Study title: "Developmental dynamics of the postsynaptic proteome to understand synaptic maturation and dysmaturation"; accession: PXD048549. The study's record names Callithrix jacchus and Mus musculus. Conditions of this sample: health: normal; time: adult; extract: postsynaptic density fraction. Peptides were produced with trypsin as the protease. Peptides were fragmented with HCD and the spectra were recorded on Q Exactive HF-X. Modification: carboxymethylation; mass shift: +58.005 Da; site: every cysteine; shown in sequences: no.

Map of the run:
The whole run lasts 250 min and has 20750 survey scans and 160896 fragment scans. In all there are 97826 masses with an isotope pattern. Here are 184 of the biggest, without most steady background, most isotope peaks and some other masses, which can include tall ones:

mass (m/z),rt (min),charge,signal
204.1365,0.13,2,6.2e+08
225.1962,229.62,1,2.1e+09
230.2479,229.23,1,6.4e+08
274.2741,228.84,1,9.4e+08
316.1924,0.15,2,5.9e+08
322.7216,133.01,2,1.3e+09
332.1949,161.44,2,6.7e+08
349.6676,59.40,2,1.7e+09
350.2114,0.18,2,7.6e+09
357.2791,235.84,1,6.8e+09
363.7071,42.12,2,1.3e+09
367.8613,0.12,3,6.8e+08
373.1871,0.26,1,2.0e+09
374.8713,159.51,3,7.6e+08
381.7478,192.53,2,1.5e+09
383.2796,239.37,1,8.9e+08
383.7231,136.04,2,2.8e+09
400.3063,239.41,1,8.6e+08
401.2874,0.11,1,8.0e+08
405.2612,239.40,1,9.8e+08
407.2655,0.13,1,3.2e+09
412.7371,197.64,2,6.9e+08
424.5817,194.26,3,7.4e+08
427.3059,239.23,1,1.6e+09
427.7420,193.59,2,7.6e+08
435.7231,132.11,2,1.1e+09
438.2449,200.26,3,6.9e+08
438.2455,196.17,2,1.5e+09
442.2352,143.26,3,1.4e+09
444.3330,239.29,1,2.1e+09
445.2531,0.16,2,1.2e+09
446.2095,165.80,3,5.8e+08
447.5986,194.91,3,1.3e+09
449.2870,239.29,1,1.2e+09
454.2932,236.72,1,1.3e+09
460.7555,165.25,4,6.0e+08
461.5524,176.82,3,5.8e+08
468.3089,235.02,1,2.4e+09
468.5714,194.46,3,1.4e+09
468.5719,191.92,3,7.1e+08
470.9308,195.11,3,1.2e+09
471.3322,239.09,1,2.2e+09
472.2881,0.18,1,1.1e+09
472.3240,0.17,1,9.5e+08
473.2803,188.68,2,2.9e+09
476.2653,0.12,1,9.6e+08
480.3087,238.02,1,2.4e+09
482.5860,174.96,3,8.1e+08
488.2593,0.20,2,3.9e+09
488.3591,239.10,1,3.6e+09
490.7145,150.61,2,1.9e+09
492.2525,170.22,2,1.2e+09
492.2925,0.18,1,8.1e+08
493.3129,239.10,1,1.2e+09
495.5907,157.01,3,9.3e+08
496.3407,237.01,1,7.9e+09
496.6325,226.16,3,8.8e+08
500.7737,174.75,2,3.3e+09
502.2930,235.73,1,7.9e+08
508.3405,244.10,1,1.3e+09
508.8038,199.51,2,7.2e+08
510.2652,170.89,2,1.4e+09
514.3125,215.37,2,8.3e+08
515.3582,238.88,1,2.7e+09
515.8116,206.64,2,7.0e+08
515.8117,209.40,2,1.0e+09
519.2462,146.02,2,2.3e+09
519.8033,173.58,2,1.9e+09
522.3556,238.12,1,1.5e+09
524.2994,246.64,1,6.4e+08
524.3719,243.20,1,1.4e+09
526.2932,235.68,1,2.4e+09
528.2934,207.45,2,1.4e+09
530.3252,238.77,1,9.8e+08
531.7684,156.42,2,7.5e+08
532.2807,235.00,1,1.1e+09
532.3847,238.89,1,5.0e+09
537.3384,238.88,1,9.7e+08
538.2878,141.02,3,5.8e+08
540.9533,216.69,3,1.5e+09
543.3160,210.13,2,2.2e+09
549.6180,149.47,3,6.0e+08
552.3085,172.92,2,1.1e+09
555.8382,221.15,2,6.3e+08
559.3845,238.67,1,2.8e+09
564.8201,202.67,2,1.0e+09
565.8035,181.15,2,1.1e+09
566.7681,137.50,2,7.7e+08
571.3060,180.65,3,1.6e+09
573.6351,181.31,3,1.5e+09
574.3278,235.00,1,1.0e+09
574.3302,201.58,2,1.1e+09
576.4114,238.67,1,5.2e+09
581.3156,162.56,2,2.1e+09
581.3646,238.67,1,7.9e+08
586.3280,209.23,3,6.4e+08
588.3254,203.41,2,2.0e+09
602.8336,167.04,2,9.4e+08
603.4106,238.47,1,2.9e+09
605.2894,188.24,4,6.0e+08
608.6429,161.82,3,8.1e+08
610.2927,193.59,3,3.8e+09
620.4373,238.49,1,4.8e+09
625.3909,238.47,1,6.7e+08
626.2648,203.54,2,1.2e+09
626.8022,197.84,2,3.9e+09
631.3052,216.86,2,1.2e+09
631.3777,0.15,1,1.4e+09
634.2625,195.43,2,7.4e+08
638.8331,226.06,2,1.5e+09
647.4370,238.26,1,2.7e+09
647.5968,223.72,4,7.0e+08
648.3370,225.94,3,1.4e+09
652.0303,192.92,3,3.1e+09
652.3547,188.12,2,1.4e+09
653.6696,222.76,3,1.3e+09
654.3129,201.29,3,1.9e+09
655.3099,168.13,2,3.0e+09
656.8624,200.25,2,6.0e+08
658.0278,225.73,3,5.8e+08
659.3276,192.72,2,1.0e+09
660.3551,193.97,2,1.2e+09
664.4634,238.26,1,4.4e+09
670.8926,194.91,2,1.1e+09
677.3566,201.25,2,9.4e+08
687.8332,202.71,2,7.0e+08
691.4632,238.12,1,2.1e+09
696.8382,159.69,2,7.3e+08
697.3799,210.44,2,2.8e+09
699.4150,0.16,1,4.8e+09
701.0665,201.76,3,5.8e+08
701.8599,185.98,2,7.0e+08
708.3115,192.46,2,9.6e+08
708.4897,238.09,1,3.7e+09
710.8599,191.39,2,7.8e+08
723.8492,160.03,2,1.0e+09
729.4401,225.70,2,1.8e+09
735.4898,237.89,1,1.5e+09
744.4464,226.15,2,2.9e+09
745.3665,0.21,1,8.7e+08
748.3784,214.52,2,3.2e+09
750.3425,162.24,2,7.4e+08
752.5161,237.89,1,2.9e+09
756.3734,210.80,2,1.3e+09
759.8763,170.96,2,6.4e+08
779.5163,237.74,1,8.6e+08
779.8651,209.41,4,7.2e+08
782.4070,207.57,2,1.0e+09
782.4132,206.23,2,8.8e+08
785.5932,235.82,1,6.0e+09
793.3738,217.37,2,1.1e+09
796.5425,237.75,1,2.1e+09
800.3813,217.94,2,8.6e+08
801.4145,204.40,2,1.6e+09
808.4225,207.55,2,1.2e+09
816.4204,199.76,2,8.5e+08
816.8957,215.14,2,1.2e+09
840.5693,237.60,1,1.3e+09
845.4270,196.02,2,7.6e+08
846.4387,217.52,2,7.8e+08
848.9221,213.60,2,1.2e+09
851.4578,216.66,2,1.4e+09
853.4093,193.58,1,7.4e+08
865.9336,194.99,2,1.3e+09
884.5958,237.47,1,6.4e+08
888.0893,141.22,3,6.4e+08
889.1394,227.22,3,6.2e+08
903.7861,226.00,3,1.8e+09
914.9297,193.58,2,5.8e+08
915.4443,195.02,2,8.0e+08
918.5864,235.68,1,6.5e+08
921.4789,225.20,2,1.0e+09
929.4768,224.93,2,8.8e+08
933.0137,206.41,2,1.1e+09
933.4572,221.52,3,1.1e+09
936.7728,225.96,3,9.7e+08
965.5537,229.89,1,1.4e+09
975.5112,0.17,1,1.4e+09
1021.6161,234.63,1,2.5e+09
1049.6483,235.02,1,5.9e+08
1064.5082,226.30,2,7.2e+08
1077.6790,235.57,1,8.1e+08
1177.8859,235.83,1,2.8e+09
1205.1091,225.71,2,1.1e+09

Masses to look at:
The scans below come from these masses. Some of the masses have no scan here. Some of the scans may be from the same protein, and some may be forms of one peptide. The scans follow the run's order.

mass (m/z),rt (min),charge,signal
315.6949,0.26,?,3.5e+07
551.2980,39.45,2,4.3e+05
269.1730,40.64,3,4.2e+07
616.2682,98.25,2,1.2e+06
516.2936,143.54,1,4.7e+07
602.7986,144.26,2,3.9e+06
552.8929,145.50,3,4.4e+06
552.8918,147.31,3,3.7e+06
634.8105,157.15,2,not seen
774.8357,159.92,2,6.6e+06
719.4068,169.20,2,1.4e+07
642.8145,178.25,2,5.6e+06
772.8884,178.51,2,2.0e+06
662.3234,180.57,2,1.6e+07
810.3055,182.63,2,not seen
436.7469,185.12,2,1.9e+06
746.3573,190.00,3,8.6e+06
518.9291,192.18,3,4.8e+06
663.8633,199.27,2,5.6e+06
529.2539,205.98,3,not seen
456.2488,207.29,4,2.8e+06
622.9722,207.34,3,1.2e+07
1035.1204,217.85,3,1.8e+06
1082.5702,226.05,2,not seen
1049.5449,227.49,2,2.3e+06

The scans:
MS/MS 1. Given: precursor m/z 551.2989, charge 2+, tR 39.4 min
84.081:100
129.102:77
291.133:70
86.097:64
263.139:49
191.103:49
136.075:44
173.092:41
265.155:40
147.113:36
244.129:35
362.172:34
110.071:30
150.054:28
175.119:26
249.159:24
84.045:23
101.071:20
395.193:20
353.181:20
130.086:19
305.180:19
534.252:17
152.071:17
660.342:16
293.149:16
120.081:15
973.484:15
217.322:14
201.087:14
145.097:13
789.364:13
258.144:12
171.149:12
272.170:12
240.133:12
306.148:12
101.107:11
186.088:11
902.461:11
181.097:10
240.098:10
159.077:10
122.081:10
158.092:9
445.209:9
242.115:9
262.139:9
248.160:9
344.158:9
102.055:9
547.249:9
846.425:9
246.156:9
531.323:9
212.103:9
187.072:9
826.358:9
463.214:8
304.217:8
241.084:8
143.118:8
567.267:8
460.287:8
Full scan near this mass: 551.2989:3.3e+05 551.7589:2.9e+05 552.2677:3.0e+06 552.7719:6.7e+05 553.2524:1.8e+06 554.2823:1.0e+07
Candidate: KALELDQER 90%
Fragment annotation:
y_1	175.12
y_4	547.25
y_6++	395.19
y_7	902.46
y_1-NH3	158.09
a_1	101.11
imm E-H2O	84.05
imm K-NH3	84.08
imm L/I	86.10
imm Q	101.07
imm E	102.06

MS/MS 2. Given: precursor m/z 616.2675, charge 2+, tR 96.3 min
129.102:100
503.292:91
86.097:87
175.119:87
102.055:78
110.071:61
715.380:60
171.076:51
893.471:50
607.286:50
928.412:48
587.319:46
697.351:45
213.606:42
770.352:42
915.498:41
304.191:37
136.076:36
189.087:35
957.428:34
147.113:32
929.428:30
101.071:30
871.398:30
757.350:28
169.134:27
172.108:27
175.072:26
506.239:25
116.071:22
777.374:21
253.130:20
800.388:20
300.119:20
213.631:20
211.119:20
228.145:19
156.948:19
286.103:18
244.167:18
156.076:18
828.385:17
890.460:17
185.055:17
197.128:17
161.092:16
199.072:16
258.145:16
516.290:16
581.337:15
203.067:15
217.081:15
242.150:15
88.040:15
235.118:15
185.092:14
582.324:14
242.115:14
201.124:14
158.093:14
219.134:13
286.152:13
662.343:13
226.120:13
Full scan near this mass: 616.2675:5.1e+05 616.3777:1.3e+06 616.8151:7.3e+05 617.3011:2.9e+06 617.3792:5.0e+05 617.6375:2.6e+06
Candidate: DSTGTYTCVAR 99%
Source protein: Neuronal cell adhesion molecule (NRCAM, A0A8I3WRY7)
Fragment annotation:
y_1	175.12
y_4	506.24
y_5	607.29
y_6	770.35
y_7	871.40
y_8	928.41
b_2	203.07
y_1-NH3	158.09
y_2-H2O	228.15
b_2-H2O	185.06
b_3-H2O	286.10
a_1	88.04
a_2	175.07
imm Y	136.08

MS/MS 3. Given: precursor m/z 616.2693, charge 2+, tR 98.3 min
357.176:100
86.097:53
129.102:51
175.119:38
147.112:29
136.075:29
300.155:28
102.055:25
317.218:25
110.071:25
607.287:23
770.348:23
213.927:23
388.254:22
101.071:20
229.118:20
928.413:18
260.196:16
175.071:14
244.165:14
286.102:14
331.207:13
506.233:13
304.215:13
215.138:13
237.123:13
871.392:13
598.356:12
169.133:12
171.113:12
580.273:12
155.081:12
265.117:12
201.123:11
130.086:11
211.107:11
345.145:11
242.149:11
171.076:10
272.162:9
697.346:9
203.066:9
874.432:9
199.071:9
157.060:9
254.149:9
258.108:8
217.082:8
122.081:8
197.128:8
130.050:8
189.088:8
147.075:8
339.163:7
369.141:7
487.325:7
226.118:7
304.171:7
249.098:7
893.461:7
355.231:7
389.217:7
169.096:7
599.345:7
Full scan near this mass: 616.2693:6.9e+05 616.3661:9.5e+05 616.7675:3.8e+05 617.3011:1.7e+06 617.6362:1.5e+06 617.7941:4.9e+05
The same precursor as scan 2, but 2 min later. Recurring here: that scan's b_2, y_1, y_4, y_5, y_6, y_7 and y_8.
Candidate: DSTGTYTCVAR 99%
Source protein: Neuronal cell adhesion molecule (NRCAM, A0A8I3WRY7)
Fragment annotation:
y_1	175.12
y_4	506.23
y_5	607.29
y_6	770.35
y_7	871.39
y_8	928.41
b_2	203.07
b_3-H2O	286.10
a_2	175.07
imm Y	136.08

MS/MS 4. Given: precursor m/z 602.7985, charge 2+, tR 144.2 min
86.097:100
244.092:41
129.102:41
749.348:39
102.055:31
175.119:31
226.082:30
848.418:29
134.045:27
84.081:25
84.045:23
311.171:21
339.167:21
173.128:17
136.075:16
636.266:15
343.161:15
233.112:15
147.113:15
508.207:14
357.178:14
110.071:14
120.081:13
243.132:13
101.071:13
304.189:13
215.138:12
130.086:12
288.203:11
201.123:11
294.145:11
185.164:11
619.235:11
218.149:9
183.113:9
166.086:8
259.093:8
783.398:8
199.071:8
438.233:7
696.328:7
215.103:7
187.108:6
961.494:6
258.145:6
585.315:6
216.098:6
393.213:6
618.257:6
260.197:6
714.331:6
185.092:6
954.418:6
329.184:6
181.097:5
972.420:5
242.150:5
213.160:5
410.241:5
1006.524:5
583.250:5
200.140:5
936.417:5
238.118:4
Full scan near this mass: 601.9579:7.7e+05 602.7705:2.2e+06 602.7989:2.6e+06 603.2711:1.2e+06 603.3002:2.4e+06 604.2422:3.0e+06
Candidate: ENIVIQCEAK 99%
Source protein: Neuronal cell adhesion molecule (NRCAM, A0A8I3WRY7)
Fragment annotation:
y_1	147.11
y_2	218.15
y_4	508.21
y_5	636.27
y_6	749.35
y_7	848.42
y_8	961.49
b_2	244.09
b_3	357.18
y_1-H2O	129.10
y_1-NH3	130.09
y_2-H2O	200.14
y_2-NH3	201.12
y_5-H2O	618.26
y_5-NH3	619.24
b_2-H2O	226.08
b_3-H2O	339.17
b_4-H2O	438.23
a_1	102.06
a_2	216.10
a_3	329.18
int. IV-CO	185.16
int. IV	213.16
int. IQ	242.15
imm E-H2O	84.05
imm K-NH3	84.08
imm L/I	86.10
imm Q	101.07

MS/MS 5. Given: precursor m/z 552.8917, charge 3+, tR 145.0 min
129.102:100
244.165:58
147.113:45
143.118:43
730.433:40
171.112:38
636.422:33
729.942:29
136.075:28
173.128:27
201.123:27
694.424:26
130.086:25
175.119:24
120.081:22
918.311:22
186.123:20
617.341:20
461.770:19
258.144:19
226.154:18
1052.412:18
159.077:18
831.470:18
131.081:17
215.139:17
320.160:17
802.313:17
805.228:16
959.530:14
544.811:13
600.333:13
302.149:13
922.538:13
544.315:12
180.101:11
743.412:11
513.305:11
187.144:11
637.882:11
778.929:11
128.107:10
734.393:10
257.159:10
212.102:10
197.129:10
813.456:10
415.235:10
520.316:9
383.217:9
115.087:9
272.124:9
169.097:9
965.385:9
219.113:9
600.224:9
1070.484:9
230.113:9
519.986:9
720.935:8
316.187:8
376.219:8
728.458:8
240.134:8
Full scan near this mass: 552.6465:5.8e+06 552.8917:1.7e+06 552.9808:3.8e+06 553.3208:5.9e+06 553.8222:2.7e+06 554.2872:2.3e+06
Candidate: ASADLM(ox)SYCEEHAR 90%
Source protein: Guanine nucleotide-binding protein subunit gamma (GNG12, F7E106)
Fragment annotation:
y_1	175.12
y_3	383.22
y_6	802.31
y_7	965.39
y_8	1052.41
y_9++	600.22
b_2	159.08
b_3	230.11
b_3-H2O	212.10
a_2	131.08
imm Y	136.08
Probably co-isolated: RLEAFLTQK, charge 2, m/z 553.32; its peaks: y_1 147.11, y_3 376.22, b_5 617.34, b_7 831.47, b_8 959.53

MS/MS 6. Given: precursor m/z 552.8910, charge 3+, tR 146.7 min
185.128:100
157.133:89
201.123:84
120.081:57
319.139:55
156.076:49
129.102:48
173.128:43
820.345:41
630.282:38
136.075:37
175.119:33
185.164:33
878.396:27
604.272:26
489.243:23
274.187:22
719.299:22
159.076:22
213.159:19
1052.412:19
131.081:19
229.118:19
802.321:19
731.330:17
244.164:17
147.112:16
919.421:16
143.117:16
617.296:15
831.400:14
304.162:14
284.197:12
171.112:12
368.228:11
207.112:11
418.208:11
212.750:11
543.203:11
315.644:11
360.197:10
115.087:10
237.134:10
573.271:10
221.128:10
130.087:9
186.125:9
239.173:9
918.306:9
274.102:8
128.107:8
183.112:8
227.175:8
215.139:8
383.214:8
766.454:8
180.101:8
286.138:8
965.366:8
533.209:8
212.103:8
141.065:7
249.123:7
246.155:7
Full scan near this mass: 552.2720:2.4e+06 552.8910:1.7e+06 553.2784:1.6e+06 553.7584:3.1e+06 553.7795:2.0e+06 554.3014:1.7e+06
Same precursor as scan 5, but 2 min later. The peaks in common include scan 5's b_2, y_1, y_3, y_6 and y_8.
Candidate: ASADLM(ox)SYCEEHAR 90%
Source protein: Guanine nucleotide-binding protein subunit gamma (GNG12, F7E106)
Fragment annotation:
y_1	175.12
y_2	246.16
y_3	383.21
y_6	802.32
y_8	1052.41
b_2	159.08
b_2-H2O	141.07
b_3-H2O	212.10
a_2	131.08
imm Y	136.08

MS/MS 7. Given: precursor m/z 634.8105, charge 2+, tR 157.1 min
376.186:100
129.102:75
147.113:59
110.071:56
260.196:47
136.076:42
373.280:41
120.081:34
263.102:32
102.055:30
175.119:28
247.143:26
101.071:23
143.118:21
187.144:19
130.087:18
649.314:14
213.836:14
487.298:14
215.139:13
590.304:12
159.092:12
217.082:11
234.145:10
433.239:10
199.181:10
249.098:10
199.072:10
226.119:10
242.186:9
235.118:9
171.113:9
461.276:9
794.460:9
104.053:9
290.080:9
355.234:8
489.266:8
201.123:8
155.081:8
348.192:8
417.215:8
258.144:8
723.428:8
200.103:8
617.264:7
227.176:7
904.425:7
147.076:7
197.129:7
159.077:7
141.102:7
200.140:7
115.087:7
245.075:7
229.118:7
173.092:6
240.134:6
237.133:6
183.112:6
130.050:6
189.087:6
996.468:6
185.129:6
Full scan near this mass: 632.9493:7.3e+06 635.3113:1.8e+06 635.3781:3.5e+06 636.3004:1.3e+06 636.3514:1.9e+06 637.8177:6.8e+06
Candidate: unidentified

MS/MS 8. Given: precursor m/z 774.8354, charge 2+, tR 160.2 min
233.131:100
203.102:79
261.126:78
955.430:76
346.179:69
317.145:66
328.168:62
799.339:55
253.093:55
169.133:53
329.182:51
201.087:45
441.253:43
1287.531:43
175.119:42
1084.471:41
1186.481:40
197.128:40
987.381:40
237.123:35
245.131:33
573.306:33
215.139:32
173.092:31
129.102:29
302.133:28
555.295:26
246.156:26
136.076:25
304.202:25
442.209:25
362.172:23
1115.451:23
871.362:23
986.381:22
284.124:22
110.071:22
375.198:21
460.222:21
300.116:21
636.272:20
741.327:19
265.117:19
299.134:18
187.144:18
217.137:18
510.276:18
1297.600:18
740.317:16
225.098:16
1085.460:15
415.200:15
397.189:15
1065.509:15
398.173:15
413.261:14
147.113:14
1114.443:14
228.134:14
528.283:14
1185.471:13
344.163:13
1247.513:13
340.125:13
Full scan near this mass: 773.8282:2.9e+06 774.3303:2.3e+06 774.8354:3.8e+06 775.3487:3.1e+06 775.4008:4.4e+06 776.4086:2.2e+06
Candidate: AETYEGVYQCTAR 99%
Source protein: Neuronal cell adhesion molecule (NRCAM, A0A8I3WRY7)
Fragment annotation:
y_1	175.12
y_2	246.16
y_5	636.27
y_6	799.34
y_8	955.43
y_9	1084.47
b_2	201.09
b_3	302.13
b_3-H2O	284.12
a_2	173.09
imm Y	136.08
Probably co-isolated: M(ox)LTAQDMSYDEAR, charge 2, m/z 773.83; its peaks: b_2 261.13, b_3 362.17, y_3 375.20, y_6 740.32, y_7 871.36, y_8 986.38, y_9 1114.44

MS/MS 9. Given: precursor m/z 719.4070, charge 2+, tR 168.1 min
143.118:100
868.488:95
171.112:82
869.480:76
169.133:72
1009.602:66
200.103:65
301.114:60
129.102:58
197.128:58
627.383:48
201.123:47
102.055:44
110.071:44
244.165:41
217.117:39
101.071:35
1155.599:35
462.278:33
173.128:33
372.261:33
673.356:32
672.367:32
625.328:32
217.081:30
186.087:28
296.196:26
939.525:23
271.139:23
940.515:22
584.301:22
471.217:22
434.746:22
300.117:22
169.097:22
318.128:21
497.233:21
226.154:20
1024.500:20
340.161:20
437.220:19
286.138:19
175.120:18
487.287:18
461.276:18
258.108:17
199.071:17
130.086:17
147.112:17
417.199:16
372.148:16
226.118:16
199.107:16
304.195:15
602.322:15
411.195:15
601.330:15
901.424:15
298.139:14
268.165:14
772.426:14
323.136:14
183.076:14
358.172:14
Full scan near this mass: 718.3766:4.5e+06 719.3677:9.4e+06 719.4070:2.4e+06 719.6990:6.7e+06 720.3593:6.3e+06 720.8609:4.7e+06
Candidate: AQASAPVSVPAQALK 99%
Source protein: Large ribosomal subunit protein eL29 (A0A2R8MKS6)
Fragment annotation:
y_1	147.11
y_6	627.38
y_10	1009.60
b_2	200.10
b_3	271.14
b_4	358.17
b_7	625.33
y_1-H2O	129.10
y_1-NH3	130.09
b_2-NH3	183.08
b_4-H2O	340.16
b_5-H2O	411.20
imm Q	101.07
Probably co-isolated: VADGQISTEVSEAPVANDKPK, charge 3, m/z 719.03; its peaks: b_2 171.11, y_2 244.17, b_3 286.14, y_3 372.26, b_5 471.22, y_4 487.29, b_6 584.30, y_5 601.33, y_6 672.37, y_8 868.49, b_9 901.42, y_9 939.53, y_11 1155.60

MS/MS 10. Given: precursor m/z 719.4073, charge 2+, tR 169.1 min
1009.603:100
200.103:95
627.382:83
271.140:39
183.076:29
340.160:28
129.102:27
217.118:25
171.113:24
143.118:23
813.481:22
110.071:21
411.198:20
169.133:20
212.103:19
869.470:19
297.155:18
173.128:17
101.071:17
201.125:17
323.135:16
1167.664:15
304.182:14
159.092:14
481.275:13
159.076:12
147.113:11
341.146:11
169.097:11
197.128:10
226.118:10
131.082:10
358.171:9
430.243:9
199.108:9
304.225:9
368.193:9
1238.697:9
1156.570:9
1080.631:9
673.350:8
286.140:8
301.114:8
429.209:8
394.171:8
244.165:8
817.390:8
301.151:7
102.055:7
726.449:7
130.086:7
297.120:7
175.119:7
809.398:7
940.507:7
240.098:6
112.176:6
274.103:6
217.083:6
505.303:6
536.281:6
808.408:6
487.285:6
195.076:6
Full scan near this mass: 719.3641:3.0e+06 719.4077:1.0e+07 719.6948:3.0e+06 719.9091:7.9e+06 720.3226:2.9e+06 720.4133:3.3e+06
Same precursor as scan 9. Shared peaks include that scan's b_2, b_3, b_4, y_1, y_6 and y_10.
Candidate: AQASAPVSVPAQALK 99%
Source protein: Large ribosomal subunit protein eL29 (A0A2R8MKS6)
Fragment annotation:
y_1	147.11
y_6	627.38
y_7	726.45
y_8	813.48
y_10	1009.60
y_10++	505.30
y_11	1080.63
y_12	1167.66
y_13	1238.70
b_2	200.10
b_3	271.14
b_4	358.17
b_5	429.21
y_1-H2O	129.10
y_1-NH3	130.09
b_2-NH3	183.08
b_4-H2O	340.16
b_4-NH3	341.15
b_5-H2O	411.20
int. AS-CO	131.08
int. AS	159.08
int. AP	169.10
int. PV-CO	169.13
int. PV	197.13
int. PAQ	297.16
int. PAQA	368.19
int. PAQAL	481.28
imm Q	101.07

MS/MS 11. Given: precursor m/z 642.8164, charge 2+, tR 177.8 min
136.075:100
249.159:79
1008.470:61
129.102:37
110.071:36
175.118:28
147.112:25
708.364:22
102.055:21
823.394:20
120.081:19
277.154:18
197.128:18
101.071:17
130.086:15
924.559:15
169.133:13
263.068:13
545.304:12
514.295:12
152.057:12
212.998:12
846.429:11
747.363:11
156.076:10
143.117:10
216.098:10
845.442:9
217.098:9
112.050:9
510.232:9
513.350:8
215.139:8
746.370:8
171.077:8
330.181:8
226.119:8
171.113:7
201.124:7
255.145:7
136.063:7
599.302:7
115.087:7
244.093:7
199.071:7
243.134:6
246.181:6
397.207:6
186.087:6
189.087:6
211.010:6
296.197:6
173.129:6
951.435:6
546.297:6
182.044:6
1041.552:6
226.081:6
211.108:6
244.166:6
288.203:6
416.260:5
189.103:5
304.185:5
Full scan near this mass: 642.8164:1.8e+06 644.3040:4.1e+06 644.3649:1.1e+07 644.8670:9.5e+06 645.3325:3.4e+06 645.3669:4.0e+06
Candidate: YLGQDYEQLR 99%
Source protein: Calpain-1 catalytic subunit (CAPN1, F7C609)
Fragment annotation:
y_1	175.12
y_2	288.20
y_3	416.26
y_4	545.30
y_5	708.36
y_6	823.39
y_8	1008.47
b_2	277.15
a_2	249.16
imm Q	101.07
imm E	102.06
imm Y	136.08

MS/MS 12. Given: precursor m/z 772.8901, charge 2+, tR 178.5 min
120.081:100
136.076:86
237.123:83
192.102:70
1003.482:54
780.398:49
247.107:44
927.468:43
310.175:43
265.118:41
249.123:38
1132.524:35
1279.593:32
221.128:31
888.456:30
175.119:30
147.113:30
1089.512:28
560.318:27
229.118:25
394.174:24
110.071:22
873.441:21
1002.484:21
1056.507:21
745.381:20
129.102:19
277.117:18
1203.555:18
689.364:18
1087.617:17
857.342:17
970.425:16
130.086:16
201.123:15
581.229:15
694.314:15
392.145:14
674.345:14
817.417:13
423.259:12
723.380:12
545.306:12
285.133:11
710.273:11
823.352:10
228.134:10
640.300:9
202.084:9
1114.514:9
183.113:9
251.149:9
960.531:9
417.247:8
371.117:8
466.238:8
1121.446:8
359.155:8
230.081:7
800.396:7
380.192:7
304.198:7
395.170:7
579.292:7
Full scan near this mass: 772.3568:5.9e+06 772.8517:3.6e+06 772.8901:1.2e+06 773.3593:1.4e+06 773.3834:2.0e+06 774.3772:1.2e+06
Candidate: IDLNSEQAEQLER 90%
Source protein: Family with sequence similarity 98 member B (FAM98B, A0A8I3W9X4)
Fragment annotation:
y_1	175.12
y_3	417.25
y_4	545.31
y_5	674.35
y_6	745.38
y_7	873.44
y_8	1002.48
y_9	1089.51
y_10	1203.56
b_2	229.12
a_2	201.12

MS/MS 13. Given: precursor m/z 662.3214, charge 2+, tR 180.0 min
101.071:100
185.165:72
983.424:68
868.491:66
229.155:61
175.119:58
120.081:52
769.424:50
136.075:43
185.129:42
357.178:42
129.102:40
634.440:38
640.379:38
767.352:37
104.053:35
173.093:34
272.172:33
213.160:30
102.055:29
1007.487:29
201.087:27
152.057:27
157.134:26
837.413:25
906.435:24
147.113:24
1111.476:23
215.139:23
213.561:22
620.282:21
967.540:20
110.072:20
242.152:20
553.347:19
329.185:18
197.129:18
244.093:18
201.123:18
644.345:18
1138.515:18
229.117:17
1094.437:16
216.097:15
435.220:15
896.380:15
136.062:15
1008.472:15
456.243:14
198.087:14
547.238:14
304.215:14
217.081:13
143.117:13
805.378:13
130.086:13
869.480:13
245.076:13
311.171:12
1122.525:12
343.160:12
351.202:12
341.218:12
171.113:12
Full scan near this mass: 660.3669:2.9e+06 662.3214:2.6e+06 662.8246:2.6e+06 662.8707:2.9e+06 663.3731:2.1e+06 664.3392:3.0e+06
Candidate: VLQSEFCNAVR 99%
Source protein: Protein lin-7 homolog C (Lin7c, O88952, Mus musculus)
Fragment annotation:
y_1	175.12
y_5	620.28
y_6	767.35
y_8	983.42
y_9	1111.48
b_2	213.16
b_3	341.22
y_9-H2O++	547.24
a_2	185.17
imm Q	101.07
imm E	102.06
imm F	120.08
Probably co-isolated: LDQVVESPAIPR, charge 2, m/z 662.37; its peaks: b_2 229.12, y_2 272.17, b_3 357.18, b_4 456.24, y_5 553.35, y_6 640.38, y_7 769.42, y_8 868.49

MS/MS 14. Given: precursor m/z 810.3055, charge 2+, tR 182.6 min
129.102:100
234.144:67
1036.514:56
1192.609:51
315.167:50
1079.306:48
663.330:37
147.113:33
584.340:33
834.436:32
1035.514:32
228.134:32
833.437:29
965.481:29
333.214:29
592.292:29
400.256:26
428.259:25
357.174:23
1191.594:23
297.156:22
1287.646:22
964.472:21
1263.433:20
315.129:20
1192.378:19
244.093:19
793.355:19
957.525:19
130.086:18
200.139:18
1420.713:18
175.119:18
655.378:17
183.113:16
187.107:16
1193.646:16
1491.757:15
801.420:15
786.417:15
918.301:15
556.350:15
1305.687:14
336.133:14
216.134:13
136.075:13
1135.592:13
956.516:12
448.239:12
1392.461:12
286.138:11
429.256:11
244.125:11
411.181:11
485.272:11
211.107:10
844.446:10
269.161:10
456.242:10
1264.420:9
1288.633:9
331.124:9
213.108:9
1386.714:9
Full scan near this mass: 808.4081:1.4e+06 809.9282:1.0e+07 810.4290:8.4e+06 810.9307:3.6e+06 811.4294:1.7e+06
Candidate: INEALCCEYECR 99%
Source protein: Family with sequence similarity 98 member B (FAM98B, A0A8I3W9X4)
Fragment annotation:
y_1	175.12
y_2	336.13
y_6	918.30
y_7	1079.31
y_8	1192.38
y_9	1263.43
y_10	1392.46
b_2	228.13
b_3	357.17
b_2-NH3	211.11
b_4-NH3	411.18
a_2	200.14
imm Y	136.08
Probably co-isolated: KADIGVAMGIAGSDVSK, charge 2, m/z 809.93; its peaks: y_1 147.11, y_2 234.14, b_3 315.17, y_3 333.21, y_4 448.24, b_5 485.27, b_6 584.34, y_6 592.29, b_7 655.38, y_7 663.33, b_8 786.42, y_9 833.44, b_10 956.52, y_10 964.47, y_11 1035.51, y_13 1191.59

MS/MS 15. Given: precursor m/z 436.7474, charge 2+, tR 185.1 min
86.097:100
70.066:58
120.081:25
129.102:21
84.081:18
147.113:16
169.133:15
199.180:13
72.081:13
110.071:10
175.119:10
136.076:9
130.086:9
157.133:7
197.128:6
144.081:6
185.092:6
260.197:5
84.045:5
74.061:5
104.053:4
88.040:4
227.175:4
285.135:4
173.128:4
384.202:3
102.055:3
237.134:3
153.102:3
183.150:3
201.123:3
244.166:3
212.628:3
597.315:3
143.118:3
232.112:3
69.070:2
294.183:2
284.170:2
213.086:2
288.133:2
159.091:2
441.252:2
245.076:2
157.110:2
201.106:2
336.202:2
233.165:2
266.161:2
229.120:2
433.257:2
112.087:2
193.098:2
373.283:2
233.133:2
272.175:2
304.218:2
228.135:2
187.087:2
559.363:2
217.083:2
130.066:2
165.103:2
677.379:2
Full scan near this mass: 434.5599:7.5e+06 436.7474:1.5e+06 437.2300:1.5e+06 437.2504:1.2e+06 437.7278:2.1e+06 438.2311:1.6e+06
Candidate: DPTWIIK 95%
Source protein: Neuronal cell adhesion molecule (NRCAM, A0A8I3WRY7)
Fragment annotation:
y_1	147.11
y_2	260.20
y_3	373.28
y_4	559.36
b_2	213.09
y_1-H2O	129.10
y_1-NH3	130.09
a_1	88.04
a_2	185.09
int. II-CO	199.18
int. II	227.18
int. TW	288.13
imm P	70.07
imm T	74.06
imm K-NH3	84.08
imm L/I	86.10
imm W	159.09

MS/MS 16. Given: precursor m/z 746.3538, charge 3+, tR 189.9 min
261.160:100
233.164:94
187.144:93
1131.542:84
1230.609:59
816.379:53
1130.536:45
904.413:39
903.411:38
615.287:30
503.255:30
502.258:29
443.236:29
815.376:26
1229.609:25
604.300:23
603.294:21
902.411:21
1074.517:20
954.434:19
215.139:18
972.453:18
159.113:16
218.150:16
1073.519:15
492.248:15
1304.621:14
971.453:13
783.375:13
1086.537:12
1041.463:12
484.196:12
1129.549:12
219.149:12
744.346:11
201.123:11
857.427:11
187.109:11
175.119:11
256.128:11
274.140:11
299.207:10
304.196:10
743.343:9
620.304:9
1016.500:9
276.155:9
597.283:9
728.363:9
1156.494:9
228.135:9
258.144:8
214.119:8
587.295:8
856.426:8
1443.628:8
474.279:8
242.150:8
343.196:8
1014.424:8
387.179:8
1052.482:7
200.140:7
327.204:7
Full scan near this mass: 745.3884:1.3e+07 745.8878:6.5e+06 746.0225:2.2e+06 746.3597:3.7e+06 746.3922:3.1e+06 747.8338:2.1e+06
Candidate: TLQITHVSEADSGNYQCIAK picked at isotope +1 95%
Source protein: Neuronal cell adhesion molecule (NRCAM, A0A8I3WRY7)
Fragment annotation:
y_2	218.15
y_4	492.25
y_5	620.30
y_6	783.38
y_8	954.43
y_9	1041.46
y_10	1156.49
b_2	215.14
b_3	343.20
y_2-H2O	200.14
y_2-NH3	201.12
a_2	187.14

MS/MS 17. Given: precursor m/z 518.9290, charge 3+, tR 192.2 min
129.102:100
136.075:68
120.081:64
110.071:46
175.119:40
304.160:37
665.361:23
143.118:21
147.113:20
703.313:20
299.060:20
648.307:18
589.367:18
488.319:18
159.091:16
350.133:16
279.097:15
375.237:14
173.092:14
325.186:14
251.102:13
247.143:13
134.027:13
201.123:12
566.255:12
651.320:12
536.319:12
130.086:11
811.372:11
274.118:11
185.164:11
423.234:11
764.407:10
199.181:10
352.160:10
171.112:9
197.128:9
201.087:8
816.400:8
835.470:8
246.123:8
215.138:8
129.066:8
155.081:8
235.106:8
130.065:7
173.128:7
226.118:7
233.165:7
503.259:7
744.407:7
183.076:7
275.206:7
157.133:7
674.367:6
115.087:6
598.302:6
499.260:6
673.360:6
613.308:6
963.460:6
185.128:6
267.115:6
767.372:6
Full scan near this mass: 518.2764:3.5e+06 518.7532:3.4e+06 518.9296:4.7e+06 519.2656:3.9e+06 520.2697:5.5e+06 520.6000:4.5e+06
Candidate: KWNTTLYEGTWR 60%
Source protein: Calpain-1 catalytic subunit (CAPN1, F7C609), if the peptide is right
Fragment annotation:
y_1	175.12
y_5	648.31
y_6	811.37
b_6	744.41
b_5-H2O	613.31
imm Y	136.08
imm W	159.09

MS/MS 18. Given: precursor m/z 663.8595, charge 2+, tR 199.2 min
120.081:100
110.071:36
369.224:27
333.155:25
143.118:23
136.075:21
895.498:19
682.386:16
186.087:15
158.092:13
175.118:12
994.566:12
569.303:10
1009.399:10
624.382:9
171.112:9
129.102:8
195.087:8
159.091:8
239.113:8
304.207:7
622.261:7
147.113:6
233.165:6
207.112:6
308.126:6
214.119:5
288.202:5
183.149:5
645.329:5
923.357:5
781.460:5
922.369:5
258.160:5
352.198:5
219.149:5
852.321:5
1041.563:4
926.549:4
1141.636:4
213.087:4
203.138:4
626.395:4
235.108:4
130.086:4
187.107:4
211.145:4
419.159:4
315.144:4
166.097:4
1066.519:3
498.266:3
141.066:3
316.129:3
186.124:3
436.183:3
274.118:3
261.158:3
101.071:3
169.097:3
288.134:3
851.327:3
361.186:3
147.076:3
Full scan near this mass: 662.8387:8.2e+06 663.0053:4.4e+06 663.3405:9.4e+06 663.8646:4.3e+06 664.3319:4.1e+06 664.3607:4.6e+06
Candidate: NAFVNVLAEPPR 99%
Source protein: Neuronal cell adhesion molecule (NRCAM, A0A8I3WRY7)
Fragment annotation:
y_1	175.12
y_3	369.22
y_4	498.27
y_5	569.30
y_6	682.39
y_7	781.46
y_8	895.50
y_9	994.57
y_10	1141.64
b_2	186.09
b_3	333.16
b_6	645.33
y_3-NH3	352.20
b_3-H2O	315.14
b_3-NH3	316.13
a_2	158.09
int. VN-CO	186.12
int. VN	214.12
int. FVN	361.19
imm F	120.08

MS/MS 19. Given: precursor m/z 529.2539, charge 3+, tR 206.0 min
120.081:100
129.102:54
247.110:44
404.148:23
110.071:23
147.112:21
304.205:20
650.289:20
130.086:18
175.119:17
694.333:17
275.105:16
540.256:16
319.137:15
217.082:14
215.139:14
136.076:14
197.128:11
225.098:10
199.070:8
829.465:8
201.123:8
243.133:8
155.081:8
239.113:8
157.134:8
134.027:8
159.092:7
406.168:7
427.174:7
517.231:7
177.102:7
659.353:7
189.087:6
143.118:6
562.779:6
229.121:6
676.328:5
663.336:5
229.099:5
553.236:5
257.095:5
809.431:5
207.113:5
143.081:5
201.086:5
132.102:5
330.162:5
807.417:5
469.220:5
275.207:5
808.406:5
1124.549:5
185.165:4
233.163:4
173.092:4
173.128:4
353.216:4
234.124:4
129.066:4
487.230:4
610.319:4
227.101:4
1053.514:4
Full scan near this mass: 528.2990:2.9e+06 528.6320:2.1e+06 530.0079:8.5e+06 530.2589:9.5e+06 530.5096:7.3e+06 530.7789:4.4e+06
Candidate: THGMLPGLEPFSHY 99%
Source protein: Neuronal cell adhesion molecule (NRCAM, A0A8I3WRY7)
Fragment annotation:
y_2	319.14
y_3	406.17
y_4	553.24
y_5	650.29
b_2	239.11
b_4	427.17
b_5	540.26
b_7	694.33
b_8	807.42
b_7-H2O	676.33
imm H	110.07
imm F	120.08
imm Y	136.08

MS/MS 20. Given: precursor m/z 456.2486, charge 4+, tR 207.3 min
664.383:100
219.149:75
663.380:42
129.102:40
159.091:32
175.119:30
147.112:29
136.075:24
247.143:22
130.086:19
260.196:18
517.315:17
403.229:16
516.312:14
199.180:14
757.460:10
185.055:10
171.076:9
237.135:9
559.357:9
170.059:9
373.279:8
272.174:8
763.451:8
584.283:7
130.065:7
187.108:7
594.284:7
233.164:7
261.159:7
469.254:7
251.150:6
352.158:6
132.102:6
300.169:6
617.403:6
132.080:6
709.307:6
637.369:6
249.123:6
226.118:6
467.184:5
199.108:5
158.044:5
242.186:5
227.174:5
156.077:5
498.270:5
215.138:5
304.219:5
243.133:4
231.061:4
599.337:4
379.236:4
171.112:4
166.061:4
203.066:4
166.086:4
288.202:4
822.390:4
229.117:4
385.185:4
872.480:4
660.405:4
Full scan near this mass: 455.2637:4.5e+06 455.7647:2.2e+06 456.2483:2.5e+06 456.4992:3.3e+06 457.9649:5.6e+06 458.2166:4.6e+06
Compared with scan 15, the neutral mass is about 949.49 Da heavier. The peaks in common include that scan's y_1, y_2, y_3 and y_4.
Candidate: N(deam)DVHLEIKDPTWIIK 98%
Source protein: Neuronal cell adhesion molecule (NRCAM, A0A8I3WRY7)
Fragment annotation:
y_1	147.11
y_2	260.20
y_3	373.28
y_4	559.36
y_5	660.41
y_6	757.46
y_6++	379.24
y_7	872.48
b_2	231.06
b_4	467.18
b_6	709.31
b_7	822.39
y_1-H2O	129.10
y_1-NH3	130.09
y_2-H2O	242.19
a_2	203.07
int. DVH	352.16
int. PTW	385.19
int. PTWI	498.27
imm W	159.09

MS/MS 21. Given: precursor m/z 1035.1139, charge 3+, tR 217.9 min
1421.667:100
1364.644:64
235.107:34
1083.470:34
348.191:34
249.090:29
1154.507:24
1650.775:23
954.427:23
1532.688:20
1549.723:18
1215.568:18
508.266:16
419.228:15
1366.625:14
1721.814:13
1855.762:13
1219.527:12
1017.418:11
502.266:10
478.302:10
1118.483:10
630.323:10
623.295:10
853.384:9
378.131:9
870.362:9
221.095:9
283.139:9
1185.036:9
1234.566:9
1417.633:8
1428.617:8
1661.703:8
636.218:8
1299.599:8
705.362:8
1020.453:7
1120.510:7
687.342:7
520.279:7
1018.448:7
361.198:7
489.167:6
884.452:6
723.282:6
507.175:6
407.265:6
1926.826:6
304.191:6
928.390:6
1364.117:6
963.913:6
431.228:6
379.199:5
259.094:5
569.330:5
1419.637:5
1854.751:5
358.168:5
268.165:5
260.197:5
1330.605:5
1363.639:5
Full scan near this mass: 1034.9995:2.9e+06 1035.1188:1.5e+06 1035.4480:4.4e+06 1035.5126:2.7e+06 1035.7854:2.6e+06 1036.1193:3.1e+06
Candidate: M(ox)TEEEVETVLAGHEDSN(deam)GCINYEAFLK 99%
Source protein: Myosin light chain 6B (MYL6B, U3ELK3)
Fragment annotation:
y_2	260.20
y_3	407.27
y_4	478.30
y_7	884.45
y_10	1215.57
y_11	1330.61
y_12	1417.63
y_14	1661.70
y_16	1855.76
y_16++	928.39
y_17	1926.83
y_17++	963.91
y_18++	1020.45
y_20++	1120.51
y_21++	1185.04
y_22++	1234.57
b_2	249.09
b_3	378.13
b_4	507.18
b_5	636.22
b_4-H2O	489.17
a_2	221.10

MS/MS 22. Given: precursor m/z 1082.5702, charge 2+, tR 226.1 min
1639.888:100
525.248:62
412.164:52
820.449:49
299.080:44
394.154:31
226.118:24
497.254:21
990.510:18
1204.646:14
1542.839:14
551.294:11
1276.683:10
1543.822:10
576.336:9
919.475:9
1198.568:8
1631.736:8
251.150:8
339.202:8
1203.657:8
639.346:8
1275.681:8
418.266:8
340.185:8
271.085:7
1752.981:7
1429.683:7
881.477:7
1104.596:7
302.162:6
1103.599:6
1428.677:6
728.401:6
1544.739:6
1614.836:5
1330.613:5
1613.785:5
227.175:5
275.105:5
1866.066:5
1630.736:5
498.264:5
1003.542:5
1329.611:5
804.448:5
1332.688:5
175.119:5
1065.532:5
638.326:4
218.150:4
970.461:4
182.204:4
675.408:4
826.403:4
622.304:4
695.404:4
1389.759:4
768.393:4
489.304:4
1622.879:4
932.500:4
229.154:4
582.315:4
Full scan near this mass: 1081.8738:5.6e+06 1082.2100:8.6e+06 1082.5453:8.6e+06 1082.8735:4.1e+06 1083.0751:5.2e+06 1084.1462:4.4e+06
Candidate: LEPNSPM(ox)RGGILLEHVVER picked at isotope +2 30%; alternatively LEPN(deam)SPM(ox)RGGILLEHVVER picked at isotope +1 25%
Source protein: HAUS augmin like complex subunit 6 (HAUS6, A0A8I3W596), if the peptide is right
Fragment annotation (top candidate):
y_1	175.12
y_5	639.35
y_6	768.39
y_7	881.48
b_3	340.19
b_6	638.33
y_11-H2O	1203.66
y_11-NH3	1204.65

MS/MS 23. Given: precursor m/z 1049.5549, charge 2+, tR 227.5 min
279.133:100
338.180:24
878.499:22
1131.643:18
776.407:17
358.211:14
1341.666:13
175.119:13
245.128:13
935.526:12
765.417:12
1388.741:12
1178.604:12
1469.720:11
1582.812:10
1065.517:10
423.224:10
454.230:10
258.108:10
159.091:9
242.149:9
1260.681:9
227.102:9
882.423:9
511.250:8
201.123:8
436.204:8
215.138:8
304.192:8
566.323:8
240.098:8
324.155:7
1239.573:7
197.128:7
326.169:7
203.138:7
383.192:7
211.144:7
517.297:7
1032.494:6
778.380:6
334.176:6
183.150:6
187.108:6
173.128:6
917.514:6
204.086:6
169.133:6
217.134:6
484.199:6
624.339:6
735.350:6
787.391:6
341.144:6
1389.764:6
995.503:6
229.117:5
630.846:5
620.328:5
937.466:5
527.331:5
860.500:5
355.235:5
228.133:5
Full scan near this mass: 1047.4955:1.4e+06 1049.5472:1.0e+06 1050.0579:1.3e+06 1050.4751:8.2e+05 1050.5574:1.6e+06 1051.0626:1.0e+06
Candidate: ASPFLLQYIQEEILDYR 90%
Source protein: Phosphoribosyl pyrophosphate synthase-associated protein 2 (PRPSAP2, A0A8I3W716)
Fragment annotation:
y_1	175.12
y_2	338.18
y_7	937.47
y_8	1065.52
y_9	1178.60
y_10	1341.67
y_11	1469.72
y_12	1582.81
a_3	228.13

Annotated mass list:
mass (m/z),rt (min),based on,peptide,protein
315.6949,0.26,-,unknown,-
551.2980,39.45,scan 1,KALELDQER,-
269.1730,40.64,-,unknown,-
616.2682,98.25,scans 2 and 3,DSTGTYTCVAR,NRCAM
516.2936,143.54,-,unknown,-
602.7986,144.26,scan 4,ENIVIQCEAK,NRCAM
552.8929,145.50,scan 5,ASADLM(ox)SYCEEHAR,GNG12
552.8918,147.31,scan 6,ASADLM(ox)SYCEEHAR,GNG12
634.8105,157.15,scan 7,unknown,-
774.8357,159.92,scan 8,AETYEGVYQCTAR,NRCAM
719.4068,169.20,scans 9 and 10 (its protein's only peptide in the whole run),AQASAPVSVPAQALK,Large ribosomal subunit protein eL29 (A0A2R8MKS6) (rests on one peptide)
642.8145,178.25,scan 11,YLGQDYEQLR,CAPN1
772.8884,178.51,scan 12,IDLNSEQAEQLER,FAM98B
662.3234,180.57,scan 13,VLQSEFCNAVR,Lin7c
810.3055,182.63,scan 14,INEALCCEYECR,FAM98B
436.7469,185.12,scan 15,DPTWIIK,NRCAM
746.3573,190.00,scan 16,TLQITHVSEADSGNYQCIAK picked at isotope +1,NRCAM
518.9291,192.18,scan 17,KWNTTLYEGTWR (uncertain),"CAPN1, if the peptide is right"
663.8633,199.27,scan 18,NAFVNVLAEPPR,NRCAM
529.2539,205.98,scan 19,THGMLPGLEPFSHY,NRCAM
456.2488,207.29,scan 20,N(deam)DVHLEIKDPTWIIK,NRCAM
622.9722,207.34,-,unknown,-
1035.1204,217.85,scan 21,M(ox)TEEEVETVLAGHEDSN(deam)GCINYEAFLK,MYL6B
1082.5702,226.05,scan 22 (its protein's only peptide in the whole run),LEPNSPM(ox)RGGILLEHVVER picked at isotope +2 (only a guess),"HAUS6, if the peptide is right (rests on one peptide)"
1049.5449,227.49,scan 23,ASPFLLQYIQEEILDYR,PRPSAP2

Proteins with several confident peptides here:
- Scans 2, 3, 4, 8, 15, 16, 18, 19 and 20: 8 peptides of Neuronal cell adhesion molecule (NRCAM, A0A8I3WRY7). These scans cover residues 62-71, 114-126, 324-343, 444-455, 518-528, 536-550 and 911-924 of its 1308 residues.
- Scans 12 and 14: 2 peptides of Family with sequence similarity 98 member B (FAM98B, A0A8I3W9X4). These scans cover residues 197-221 of its 428 residues.